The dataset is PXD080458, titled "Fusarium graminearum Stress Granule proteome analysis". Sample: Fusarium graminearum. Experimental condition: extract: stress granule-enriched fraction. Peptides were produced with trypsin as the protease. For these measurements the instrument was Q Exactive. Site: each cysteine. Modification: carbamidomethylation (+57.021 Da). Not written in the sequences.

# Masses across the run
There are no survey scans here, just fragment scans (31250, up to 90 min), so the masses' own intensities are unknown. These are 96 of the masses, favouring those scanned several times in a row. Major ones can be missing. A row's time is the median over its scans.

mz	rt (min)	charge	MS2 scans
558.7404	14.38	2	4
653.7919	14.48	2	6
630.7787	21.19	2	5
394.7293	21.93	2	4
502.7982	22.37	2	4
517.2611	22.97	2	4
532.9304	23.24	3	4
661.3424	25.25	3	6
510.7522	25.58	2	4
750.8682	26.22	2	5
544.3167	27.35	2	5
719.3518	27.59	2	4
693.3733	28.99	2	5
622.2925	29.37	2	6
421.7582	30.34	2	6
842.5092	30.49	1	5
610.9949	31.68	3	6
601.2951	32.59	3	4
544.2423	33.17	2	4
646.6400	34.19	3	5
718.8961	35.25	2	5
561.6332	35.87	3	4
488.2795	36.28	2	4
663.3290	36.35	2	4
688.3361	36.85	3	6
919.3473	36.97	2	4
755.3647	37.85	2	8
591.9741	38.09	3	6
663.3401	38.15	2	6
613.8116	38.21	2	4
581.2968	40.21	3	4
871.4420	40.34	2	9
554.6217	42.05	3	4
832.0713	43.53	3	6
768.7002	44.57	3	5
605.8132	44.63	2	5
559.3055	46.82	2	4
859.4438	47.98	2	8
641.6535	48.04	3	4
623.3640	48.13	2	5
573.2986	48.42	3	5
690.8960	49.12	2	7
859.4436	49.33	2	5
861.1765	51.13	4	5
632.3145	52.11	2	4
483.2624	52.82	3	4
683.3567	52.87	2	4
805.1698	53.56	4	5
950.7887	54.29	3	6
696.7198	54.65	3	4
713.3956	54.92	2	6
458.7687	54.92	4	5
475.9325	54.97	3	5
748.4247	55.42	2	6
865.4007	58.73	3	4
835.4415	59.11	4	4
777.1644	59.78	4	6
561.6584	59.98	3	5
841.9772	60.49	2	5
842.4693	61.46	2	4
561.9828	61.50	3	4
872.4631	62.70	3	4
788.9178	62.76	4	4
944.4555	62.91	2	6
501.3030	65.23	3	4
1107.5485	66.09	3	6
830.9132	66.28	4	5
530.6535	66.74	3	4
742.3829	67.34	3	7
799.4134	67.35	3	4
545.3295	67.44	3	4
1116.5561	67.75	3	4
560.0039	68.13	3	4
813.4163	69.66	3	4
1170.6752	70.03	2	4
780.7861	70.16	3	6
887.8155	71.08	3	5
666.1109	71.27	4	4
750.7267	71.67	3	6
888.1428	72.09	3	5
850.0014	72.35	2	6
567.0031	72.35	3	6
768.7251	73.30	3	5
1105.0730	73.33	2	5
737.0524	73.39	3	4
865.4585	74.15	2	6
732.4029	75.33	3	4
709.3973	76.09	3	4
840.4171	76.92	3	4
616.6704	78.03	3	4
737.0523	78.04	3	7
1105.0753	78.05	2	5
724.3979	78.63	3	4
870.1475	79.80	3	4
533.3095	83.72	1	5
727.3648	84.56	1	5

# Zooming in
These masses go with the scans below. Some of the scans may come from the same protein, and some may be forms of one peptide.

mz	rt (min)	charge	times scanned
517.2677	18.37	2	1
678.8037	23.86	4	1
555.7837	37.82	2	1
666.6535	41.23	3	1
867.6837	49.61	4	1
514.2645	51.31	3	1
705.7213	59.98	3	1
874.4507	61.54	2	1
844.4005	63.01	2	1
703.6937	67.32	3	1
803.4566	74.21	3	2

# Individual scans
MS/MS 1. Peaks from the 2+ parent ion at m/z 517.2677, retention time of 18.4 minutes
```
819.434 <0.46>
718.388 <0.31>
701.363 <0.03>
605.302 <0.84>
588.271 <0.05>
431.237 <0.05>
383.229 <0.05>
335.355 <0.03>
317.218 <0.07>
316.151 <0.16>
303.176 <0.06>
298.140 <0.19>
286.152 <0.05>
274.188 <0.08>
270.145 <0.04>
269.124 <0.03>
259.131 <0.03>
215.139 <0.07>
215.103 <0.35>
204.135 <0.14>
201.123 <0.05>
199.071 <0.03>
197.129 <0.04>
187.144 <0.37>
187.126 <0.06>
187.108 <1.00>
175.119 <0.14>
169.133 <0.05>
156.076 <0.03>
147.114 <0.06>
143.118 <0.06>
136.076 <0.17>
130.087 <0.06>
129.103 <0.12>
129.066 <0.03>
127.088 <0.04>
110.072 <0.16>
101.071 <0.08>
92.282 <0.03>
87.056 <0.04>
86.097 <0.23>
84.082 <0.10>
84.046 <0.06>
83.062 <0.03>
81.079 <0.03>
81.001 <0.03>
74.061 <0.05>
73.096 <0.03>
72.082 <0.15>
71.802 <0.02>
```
Sequences that fit:
- DVTLSSQQR (confidence 99%)
Marked peaks:
187.108	a2
605.302	y5
819.434	y7
187.144	int TL-CO
215.103	b2
718.388	y6
86.097	imm(L/I)
298.140	b3-H2O
316.151	b3
72.082	imm(V)
175.119	y1
101.071	imm(Q)
215.139	int TL
303.176	y2
84.046	imm(Q-NH3)
431.237	y3
201.123	int VT
286.152	y2-NH3
588.271	y5-NH3
74.061	imm(T)
197.129	int TL-H2O
701.363	y6-NH3

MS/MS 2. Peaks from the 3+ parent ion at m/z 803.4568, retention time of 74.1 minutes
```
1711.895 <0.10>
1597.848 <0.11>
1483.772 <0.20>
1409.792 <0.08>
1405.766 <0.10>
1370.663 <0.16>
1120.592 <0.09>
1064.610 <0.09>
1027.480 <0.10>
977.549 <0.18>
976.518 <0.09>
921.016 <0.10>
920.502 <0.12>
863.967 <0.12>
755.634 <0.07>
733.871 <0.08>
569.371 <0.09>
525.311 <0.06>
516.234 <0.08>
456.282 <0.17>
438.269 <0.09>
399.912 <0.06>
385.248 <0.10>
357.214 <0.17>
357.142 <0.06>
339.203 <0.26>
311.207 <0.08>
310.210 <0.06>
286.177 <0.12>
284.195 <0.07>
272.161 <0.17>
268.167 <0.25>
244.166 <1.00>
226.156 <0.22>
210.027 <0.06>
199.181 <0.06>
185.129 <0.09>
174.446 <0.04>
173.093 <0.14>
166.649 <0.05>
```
Sequences that fit:
- ALTAVILSYANNINHITELIPK (confidence 90%)
Marked peaks:
244.166	y2
339.203	b4-H2O
268.167	b3-H2O
226.156	y2-H2O
456.282	b5
357.214	b4
272.161	int TAV
173.093	int TA
286.177	b3
863.967	y15++
920.502	y16++
385.248	int LTAV
569.371	b6
185.129	b2
438.269	b5-H2O
1064.610	y9
284.195	int AVI

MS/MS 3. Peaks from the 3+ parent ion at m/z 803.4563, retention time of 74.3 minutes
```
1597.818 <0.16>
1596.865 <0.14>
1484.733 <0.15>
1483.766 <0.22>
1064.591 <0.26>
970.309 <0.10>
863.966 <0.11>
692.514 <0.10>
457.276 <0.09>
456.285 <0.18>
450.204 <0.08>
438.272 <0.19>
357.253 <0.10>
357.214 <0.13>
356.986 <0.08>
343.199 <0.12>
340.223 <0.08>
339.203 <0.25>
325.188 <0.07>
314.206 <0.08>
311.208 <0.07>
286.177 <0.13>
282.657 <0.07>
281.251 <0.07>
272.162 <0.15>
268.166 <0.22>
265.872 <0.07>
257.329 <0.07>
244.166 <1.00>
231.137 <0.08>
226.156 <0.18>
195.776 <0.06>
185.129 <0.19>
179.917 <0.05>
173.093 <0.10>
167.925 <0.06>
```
Same precursor as scan 2 and at about the same time. Shared peaks include scan 2's b2, b3, b4, b5, y2 and y15++.
Sequences that fit:
- ALTAVILSYANNINHITELIPK (confidence 90%)
Marked peaks:
244.166	y2
339.203	b4-H2O
268.166	b3-H2O
438.272	b5-H2O
185.129	b2
226.156	y2-H2O
456.285	b5
272.162	int TAV
286.177	b3
357.214	b4
863.966	y15++
357.253	y3
173.093	int TA
314.206	int ILS
340.223	y3-NH3

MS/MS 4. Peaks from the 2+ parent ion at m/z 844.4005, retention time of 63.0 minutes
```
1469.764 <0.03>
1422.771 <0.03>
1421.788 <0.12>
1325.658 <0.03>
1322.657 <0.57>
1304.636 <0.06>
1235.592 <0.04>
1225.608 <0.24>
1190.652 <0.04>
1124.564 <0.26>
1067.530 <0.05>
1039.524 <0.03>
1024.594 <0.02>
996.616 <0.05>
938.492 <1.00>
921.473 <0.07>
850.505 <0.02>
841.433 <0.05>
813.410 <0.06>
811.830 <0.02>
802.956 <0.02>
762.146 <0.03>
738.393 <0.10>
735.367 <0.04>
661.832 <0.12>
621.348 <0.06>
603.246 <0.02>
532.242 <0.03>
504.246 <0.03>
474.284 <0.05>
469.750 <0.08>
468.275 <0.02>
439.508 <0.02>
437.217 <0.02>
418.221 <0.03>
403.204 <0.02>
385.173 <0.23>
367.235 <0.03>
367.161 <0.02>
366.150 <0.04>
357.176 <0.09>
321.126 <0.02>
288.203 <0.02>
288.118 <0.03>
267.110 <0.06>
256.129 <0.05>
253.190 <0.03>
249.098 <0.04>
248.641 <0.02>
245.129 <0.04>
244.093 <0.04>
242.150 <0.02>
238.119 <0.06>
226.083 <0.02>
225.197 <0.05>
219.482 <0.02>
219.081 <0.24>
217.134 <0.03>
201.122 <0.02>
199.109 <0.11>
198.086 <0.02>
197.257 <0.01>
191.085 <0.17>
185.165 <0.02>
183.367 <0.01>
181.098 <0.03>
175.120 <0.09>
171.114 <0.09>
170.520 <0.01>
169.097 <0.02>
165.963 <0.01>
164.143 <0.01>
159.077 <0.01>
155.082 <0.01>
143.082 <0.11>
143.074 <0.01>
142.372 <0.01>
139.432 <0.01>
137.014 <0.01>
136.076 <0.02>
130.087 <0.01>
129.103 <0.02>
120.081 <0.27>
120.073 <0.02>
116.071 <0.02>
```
Sequences that fit:
- SMFPTGEPGYFWLR (confidence 99%)
Marked peaks:
938.492	y7
1322.657	y11
120.081	imm(F)
1124.564	y9
219.081	b2
1225.608	y10
385.173	int PTGE
191.085	a2
661.832	y11++
199.109	int PT
175.120	y1
171.114	int PT-CO
469.750	y7++
921.473	y7-NH3
621.348	y4
238.119	int PTG-H2O
1304.636	y11-H2O
841.433	y6
474.284	y3
256.129	int PTG
1067.530	y8
735.367	y12++
245.129	int FP
366.150	b3
181.098	int PT-H2O
217.134	int FP-CO
288.118	int TGE
288.203	y2
136.076	imm(Y)
155.082	int PG
159.077	int TG

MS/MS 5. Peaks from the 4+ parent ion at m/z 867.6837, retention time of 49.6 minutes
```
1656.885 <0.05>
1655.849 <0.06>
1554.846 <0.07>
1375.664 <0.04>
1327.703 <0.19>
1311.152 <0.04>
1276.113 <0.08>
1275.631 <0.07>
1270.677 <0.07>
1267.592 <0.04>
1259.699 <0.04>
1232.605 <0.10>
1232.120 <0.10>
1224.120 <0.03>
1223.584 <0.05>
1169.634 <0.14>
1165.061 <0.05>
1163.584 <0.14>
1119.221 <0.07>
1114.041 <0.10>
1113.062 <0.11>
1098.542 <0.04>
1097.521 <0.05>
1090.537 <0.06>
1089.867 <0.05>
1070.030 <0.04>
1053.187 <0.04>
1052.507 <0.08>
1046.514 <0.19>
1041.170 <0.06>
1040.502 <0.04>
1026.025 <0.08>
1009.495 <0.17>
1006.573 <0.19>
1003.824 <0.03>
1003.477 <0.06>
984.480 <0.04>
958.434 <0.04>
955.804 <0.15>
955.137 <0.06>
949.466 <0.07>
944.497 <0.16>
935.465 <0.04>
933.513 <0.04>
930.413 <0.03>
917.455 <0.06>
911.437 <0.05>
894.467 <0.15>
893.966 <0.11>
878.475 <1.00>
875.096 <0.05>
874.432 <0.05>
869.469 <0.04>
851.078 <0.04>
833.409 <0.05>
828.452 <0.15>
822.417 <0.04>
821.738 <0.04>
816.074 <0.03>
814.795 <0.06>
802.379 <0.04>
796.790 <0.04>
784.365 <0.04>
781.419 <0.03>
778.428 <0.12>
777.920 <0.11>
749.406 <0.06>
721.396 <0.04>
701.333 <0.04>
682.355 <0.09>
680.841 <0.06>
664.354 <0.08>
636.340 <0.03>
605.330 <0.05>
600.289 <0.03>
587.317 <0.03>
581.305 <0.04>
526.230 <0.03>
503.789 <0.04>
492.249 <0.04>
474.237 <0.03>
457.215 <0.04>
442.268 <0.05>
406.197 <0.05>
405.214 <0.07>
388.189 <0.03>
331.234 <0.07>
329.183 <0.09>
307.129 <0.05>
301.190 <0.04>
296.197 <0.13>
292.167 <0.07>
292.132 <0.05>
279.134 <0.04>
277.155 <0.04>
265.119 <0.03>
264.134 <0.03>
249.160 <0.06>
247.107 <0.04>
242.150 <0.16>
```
Sequences that fit:
- LSLQYLEASHTSSYTMTGGLGTYK[Methyl]P[Oxidation]VAGYSVR (confidence 40%)
Marked peaks:
1006.573	y9
1327.703	y12
1009.495	y28+++
944.497	y18++
828.452	y16++
894.467	y17++ iso1
1169.634	y10
1163.584	y22++
296.197	b3-H2O
778.428	y15++ iso1
1113.062	y21++
777.920	y15++
893.966	y17++
1232.120	y23++
329.183	int SLQ
664.354	y12++
1026.025	y19++
1275.631	y24++
1270.677	y11
1554.846	y15
405.214	int LQY
917.455	y26+++
955.137	y27+++
749.406	y14++
1090.537	b21-H2O++
1655.849	y16
442.268	b4
605.330	b5
1089.867	y30+++
1223.584	y23-NH3++
406.197	int YLE
292.132	int AGY
874.432	y25+++
581.305	y5
1311.152	y25++
1375.664	y26++
821.738	y23+++
935.465	y18-H2O++
492.249	int SLQY
1098.542	b31+++
503.789	y9++
587.317	b5-H2O
388.189	int YLE-H2O

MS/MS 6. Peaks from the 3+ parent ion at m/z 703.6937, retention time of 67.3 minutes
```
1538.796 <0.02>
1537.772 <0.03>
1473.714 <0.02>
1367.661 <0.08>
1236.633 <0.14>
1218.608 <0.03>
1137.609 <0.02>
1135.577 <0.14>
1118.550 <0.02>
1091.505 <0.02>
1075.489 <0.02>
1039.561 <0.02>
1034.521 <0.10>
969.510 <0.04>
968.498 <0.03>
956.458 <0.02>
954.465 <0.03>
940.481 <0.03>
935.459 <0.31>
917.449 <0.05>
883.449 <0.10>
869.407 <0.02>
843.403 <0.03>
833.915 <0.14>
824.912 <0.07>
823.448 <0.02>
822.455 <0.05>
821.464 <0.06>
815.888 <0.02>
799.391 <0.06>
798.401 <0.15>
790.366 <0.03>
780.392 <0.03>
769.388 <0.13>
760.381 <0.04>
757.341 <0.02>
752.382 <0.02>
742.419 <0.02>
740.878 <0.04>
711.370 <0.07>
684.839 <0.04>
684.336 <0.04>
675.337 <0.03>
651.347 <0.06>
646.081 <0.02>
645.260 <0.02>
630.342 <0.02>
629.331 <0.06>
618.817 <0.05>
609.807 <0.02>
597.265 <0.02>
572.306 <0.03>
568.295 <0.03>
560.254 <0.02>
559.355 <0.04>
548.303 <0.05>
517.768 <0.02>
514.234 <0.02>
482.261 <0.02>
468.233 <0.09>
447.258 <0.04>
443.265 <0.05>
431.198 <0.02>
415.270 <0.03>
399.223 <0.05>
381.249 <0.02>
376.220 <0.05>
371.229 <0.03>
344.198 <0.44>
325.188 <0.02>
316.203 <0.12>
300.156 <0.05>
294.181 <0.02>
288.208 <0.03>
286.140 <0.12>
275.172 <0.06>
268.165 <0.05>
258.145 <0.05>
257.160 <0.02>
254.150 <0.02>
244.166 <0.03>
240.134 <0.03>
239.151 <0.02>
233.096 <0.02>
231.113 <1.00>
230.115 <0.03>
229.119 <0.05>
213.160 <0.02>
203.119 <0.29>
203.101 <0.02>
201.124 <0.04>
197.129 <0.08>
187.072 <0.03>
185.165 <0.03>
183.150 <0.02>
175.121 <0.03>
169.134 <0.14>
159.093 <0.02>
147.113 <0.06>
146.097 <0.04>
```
Sequences that fit: no reliable match

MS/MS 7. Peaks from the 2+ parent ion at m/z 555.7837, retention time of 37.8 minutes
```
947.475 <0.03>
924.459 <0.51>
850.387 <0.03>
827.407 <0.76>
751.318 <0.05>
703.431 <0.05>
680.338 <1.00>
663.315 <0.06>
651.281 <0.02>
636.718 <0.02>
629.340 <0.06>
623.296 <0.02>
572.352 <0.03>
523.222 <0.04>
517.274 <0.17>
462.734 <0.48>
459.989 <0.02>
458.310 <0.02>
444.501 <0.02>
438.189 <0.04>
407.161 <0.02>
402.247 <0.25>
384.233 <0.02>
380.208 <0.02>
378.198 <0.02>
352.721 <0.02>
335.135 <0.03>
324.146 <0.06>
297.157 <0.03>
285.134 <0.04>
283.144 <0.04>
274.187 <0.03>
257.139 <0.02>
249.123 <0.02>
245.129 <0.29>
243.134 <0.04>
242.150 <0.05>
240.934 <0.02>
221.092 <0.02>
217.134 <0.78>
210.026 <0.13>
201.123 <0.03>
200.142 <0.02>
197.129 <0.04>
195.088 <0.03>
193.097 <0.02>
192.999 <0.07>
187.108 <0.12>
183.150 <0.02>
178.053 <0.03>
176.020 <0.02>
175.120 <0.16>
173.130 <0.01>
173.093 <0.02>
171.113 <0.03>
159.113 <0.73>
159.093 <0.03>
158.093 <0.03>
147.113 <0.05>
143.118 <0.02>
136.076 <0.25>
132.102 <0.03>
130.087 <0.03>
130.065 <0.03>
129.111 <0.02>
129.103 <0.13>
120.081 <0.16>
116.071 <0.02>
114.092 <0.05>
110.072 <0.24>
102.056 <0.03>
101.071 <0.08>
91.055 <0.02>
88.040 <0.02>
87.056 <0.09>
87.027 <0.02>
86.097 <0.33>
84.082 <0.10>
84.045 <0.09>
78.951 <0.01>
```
Sequences that fit:
- SVPFYDQVR (confidence 99%)
Marked peaks:
680.338	y5
217.134	int PF-CO
827.407	y6
159.113	a2
924.459	y7
462.734	y7++
245.129	int PF
136.076	imm(Y)
402.247	y3
517.274	y4
175.120	y1
120.081	imm(F)
187.108	b2
84.045	imm(Q-NH3)
101.071	imm(Q)
663.315	y5-NH3
523.222	int PFYD
197.129	int VP
274.187	y2
158.093	y1-NH3
88.040	imm(D)
651.281	int PFYDQ
384.233	y3-H2O

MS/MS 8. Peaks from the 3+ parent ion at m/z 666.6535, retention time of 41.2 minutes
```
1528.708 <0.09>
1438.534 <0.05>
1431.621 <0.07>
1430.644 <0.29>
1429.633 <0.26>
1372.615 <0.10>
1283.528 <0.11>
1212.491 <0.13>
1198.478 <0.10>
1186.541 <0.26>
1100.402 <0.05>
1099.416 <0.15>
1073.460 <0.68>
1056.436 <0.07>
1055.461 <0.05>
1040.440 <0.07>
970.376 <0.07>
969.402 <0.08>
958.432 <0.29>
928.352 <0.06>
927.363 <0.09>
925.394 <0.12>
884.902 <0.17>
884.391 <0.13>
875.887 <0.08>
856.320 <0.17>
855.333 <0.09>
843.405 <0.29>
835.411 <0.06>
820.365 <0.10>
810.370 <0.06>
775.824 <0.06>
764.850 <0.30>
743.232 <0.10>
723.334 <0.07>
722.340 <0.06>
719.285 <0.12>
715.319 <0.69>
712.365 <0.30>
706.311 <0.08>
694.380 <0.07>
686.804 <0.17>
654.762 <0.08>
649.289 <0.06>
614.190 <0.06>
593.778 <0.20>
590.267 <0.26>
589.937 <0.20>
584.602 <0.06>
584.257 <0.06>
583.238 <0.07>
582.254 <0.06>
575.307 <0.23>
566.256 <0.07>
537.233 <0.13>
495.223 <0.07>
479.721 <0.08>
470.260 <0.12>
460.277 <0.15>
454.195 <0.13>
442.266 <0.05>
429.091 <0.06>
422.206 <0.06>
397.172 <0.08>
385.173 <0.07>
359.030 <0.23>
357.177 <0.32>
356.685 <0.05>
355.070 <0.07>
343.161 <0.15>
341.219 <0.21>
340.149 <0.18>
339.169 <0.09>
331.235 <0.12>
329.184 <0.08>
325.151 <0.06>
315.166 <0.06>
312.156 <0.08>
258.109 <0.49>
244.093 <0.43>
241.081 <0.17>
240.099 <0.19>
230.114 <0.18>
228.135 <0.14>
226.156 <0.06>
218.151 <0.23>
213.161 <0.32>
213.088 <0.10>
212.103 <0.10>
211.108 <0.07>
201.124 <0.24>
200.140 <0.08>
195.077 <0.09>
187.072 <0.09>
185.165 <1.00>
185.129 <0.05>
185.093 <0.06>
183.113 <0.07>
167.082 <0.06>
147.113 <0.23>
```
Sequences that fit:
- LVQEVGGEIDDMHDELAK (confidence 99%)
Marked peaks:
185.165	a2
715.319	y13++
1073.460	y9
258.109	int QE
244.093	int GGE
357.177	int VQE
213.161	b2
712.365	y6
764.850	y14++
1430.644	y13 iso1
843.405	y7
958.432	y8
1186.541	y10
1429.633	y13
201.124	y2-NH3
218.151	y2
575.307	y5
147.113	y1
341.219	b3
593.778	y10++
240.099	int QE-H2O
230.114	int QE-CO
686.804	y12++
460.277	y4
343.161	int EVGG
228.135	int VQ
884.391	y16-H2O++
537.233	y9++
470.260	b4
331.235	y3
1372.615	y12
820.365	y15-H2O++
1528.708	y14
339.169	int VQE-H2O
187.072	int GE
706.311	y13-H2O++
479.721	y8++
200.140	y2-H2O
1056.436	y9-NH3
495.223	int HDEL
422.206	y7++
649.289	y11-H2O++
442.266	y4-H2O
185.129	int LA
356.685	y6++

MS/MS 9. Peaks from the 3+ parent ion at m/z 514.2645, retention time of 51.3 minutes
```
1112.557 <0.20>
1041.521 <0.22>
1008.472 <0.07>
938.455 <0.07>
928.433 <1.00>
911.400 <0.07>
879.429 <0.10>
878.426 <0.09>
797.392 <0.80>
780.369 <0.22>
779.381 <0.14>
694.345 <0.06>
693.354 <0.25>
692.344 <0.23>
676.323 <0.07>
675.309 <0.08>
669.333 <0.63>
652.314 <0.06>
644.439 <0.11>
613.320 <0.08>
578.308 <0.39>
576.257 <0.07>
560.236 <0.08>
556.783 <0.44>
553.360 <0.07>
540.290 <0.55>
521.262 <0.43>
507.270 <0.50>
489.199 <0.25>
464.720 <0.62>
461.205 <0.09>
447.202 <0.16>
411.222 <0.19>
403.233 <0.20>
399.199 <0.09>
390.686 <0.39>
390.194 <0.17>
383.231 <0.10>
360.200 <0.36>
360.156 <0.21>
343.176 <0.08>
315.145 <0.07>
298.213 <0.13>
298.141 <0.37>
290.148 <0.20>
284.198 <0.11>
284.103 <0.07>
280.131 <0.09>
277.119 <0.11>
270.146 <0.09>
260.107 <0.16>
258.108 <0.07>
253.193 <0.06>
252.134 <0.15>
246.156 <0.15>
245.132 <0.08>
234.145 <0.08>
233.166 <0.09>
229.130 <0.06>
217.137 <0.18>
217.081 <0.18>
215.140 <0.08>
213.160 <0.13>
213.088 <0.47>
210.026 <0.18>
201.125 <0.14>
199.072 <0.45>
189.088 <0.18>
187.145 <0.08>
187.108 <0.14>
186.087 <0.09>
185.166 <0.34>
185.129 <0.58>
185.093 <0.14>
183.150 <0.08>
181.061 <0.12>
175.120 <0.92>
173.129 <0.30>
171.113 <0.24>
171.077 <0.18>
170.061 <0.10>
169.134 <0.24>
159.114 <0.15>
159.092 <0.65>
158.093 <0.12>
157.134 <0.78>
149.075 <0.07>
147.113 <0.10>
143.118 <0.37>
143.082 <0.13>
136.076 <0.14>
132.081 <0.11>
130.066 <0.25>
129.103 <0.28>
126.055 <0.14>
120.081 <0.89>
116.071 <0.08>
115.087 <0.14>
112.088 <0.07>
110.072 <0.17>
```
Sequences that fit:
- ESVIALMQEHLDR (confidence 99%)
Marked peaks:
928.433	y7
175.120	y1
797.392	y6
157.134	int IA-CO
669.333	y5
464.720	y7++
185.129	int IA
540.290	y4
199.072	b2-H2O
556.783	y9++
521.262	y8++
390.686	y6-NH3++
298.141	b3-H2O
185.166	int VI-CO
1041.521	y8
780.369	y6-NH3
403.233	y3
290.148	y2
1112.557	y9
411.222	b4-H2O
217.081	b2
217.137	int LM-CO
189.088	a2
110.072	imm(H)
390.194	y6-H2O++
260.107	int MQ
159.114	int SV-CO
779.381	y6-H2O
187.108	int SV
298.213	int IAL
213.160	int VI
158.093	y1-NH3
284.198	int VIA
399.199	y6++
613.320	y10++
245.132	int LM
258.108	int QE
112.088	imm(R-NH3)
911.400	y7-NH3
652.314	y5-NH3

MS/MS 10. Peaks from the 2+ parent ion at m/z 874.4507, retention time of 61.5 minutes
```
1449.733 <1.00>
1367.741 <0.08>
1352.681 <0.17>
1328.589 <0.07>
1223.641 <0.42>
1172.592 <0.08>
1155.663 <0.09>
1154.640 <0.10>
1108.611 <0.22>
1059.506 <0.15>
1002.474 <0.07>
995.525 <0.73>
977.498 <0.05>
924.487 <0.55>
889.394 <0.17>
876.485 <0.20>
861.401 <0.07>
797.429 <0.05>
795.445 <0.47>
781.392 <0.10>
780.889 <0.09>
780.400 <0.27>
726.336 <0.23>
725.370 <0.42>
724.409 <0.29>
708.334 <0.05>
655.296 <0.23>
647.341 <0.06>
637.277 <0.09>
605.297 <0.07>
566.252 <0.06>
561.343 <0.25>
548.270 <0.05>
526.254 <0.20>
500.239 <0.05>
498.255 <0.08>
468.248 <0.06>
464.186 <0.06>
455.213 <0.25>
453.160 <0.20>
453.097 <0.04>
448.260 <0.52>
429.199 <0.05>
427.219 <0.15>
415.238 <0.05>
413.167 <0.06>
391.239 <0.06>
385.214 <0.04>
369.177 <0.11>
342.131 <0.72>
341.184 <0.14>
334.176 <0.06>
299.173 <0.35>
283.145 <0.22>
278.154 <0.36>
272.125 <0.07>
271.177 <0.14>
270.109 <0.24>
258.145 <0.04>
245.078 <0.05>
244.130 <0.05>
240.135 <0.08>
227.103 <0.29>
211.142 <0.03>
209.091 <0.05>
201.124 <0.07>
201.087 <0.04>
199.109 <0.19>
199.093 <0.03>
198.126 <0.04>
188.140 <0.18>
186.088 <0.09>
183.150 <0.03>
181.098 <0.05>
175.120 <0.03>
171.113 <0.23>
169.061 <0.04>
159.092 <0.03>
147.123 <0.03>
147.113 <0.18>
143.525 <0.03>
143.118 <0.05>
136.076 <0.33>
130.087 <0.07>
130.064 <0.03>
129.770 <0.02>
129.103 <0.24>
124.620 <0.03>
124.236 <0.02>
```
Sequences that fit:
- IGQPEDLAEAYLGIMK (confidence 99%)
Marked peaks:
1449.733	y13
995.525	y9
342.131	int PED
924.487	y8
448.260	y4
795.445	y7
1223.641	y11
725.370	y13++
278.154	y2
299.173	b3
136.076	imm(Y)
227.103	int PE
724.409	y6
780.400	y14-H2O++
561.343	y5
455.213	int PEDL
129.103	y1-H2O
171.113	b2
655.296	int PEDLAE
1108.611	y10
526.254	int PEDLA
199.109	int PE-CO
147.113	y1
1352.681	y12
271.177	a3
781.392	y14-NH3++ iso1
780.889	y14-NH3++
186.088	int GQ
272.125	int AEA
130.087	y1-NH3
391.239	y3
334.176	int YLG
143.118	a2
429.199	int EDLA
245.078	int ED
209.091	int PE-H2O
415.238	int LGIM
201.087	int AE

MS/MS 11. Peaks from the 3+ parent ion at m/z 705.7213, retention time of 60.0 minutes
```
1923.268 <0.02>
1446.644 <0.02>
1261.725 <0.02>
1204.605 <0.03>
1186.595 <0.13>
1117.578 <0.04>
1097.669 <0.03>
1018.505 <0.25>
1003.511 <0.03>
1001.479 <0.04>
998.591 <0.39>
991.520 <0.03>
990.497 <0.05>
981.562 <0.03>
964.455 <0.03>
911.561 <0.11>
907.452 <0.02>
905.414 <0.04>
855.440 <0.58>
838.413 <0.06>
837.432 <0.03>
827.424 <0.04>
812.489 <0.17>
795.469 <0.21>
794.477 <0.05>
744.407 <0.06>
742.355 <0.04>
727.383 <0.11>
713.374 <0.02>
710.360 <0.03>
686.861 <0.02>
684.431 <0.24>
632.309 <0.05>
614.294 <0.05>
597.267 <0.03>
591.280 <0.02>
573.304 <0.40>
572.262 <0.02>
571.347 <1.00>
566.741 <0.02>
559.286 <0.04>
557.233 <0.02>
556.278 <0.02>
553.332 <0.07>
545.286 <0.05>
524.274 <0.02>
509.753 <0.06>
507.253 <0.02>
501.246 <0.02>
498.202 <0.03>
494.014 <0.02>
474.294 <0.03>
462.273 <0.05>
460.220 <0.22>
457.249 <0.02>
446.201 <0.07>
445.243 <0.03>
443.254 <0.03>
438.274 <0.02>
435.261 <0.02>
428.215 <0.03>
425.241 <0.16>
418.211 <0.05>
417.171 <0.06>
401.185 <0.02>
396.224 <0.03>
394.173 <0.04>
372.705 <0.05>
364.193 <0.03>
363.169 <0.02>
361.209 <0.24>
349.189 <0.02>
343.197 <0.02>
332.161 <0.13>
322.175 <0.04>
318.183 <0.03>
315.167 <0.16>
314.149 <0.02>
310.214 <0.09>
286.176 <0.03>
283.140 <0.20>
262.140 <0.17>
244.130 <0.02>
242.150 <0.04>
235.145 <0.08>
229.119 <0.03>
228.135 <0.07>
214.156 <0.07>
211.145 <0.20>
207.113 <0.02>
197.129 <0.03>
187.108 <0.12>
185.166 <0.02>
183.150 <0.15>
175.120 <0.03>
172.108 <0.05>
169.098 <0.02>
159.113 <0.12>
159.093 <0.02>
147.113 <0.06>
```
Sequences that fit:
- LPSFQPGQYVSVQIPIVDK (confidence 98%)
Marked peaks:
571.347	y5
855.440	b8
573.304	b5
998.591	y9
1018.505	b9
361.209	y3
684.431	y6
460.220	int PSFQ
795.469	y7-NH3
283.140	int QPG
211.145	b2
262.140	y2
812.489	y7
315.167	int SVQ
425.241	int PIVD
183.150	a2
1186.595	b11-H2O
332.161	int PSF
159.113	int VS-CO
187.108	int VS
727.383	b7
911.561	y8
310.214	int PIV
553.332	y5-H2O
446.201	int PGQY
214.156	int QI-CO
228.135	int VQ
147.113	y1
838.413	b8-NH3
632.309	int PGQYVS
794.477	y7-H2O
614.294	int PSFQPG
1117.578	b10
242.150	int QI
1001.479	b9-NH3
981.562	y9-NH3
1097.669	y10
474.294	y4
837.432	b8-H2O
445.243	b4
286.176	y5++
1204.605	b11
710.360	b7-NH3
343.197	y3-H2O
244.130	y2-H2O
314.149	int PSF-H2O
438.274	int VQIP
363.169	int SFQ
556.278	b5-NH3
169.098	int VS-H2O

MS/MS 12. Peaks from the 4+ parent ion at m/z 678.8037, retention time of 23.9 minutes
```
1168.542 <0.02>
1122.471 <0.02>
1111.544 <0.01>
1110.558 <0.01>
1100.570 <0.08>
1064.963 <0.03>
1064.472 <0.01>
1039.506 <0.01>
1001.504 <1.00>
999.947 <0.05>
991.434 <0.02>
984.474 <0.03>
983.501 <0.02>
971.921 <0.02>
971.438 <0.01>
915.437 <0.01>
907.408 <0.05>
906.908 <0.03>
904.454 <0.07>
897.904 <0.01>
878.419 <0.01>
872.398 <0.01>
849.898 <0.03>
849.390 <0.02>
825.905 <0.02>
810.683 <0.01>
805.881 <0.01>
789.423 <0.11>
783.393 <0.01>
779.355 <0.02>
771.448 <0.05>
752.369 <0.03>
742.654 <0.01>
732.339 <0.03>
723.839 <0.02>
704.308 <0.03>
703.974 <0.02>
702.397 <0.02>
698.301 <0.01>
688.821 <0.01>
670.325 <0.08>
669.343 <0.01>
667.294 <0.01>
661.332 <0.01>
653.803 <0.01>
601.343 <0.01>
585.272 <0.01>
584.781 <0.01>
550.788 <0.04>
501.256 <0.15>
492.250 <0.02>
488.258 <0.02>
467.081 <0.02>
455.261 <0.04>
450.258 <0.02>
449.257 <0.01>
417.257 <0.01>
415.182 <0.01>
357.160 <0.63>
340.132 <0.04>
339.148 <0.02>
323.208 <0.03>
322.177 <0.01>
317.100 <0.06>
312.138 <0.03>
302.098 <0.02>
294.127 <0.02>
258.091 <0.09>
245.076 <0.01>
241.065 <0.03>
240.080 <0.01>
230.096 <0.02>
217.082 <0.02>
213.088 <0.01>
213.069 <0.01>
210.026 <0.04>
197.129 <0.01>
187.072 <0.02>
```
Sequences that fit:
- AVLGEDEGEDSFSAHEQQHNDNKR (confidence 90%)
Marked peaks:
999.947	y17++
907.408	y15++ iso1
323.208	b4-H2O
849.898	y14++ iso1
906.908	y15++
732.339	y12++
849.390	y14++
991.434	y17-NH3++
1168.542	y9
723.839	y12-NH3++
805.881	y13++
897.904	y15-H2O++
688.821	y11++
971.438	y16++
1064.472	y18++
584.781	y9++
417.257	y3
783.393	y6
1039.506	y8
Further peaks fit a co-eluting peptide: CPVPDSTINAQR, 2+, precursor 679.33. Ions: b2 258.091, b3 357.160, y4 488.258, y5 601.343, y6 702.397, y7 789.423, y8 904.454, y9 1001.504, y10 1100.570

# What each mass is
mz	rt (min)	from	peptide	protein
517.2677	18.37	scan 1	DVTLSSQQR	Uncharacterized protein (A0A2H3H0T4)
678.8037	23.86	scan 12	AVLGEDEGEDSFSAHEQQHNDNKR	Uncharacterized protein (A0A2H3H0T4)
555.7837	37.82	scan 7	SVPFYDQVR	nitric oxide dioxygenase (A0A2H3HQ87)
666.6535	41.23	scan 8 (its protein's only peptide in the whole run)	LVQEVGGEIDDMHDELAK	t-SNARE affecting a late Golgi compartment protein 1 (A0A2H3G2G1) (rests on one peptide)
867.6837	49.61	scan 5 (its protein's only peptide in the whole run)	LSLQYLEASHTSSYTMTGGLGTYK[Methyl]P[Oxidation]VAGYSVR (only a guess)	Uncharacterized protein (A0A2H3GIQ8), if the peptide is right (rests on one peptide)
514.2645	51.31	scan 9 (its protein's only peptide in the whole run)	ESVIALMQEHLDR	Mediator of RNA polymerase II transcription subunit 7 (A0A2H3HDF7) (rests on one peptide)
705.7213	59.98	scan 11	LPSFQPGQYVSVQIPIVDK	nitric oxide dioxygenase (A0A2H3HQ87)
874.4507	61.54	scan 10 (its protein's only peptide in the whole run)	IGQPEDLAEAYLGIMK	Uncharacterized protein (A0A2H3GIQ8) (rests on one peptide)
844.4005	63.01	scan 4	SMFPTGEPGYFWLR	Uncharacterized protein (A0A2H3H0T4)
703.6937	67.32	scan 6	not assigned	-
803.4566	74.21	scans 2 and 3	ALTAVILSYANNINHITELIPK	nitric oxide dioxygenase (A0A2H3HQ87)

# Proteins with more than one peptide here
- Scans 1, 4 and 12: 3 peptides of Uncharacterized protein (MDCFG202_LOCUS306970, A0A2H3H0T4, Gibberella zeae). These scans cover residues 83-96 and 138-170 of its 333 residues.
- Scans 2, 3, 7 and 11: 3 peptides of nitric oxide dioxygenase (FUG_LOCUS541851, A0A2H3HQ87, Gibberella zeae). These scans cover residues 57-78, 179-197 and 317-325 of its 457 residues.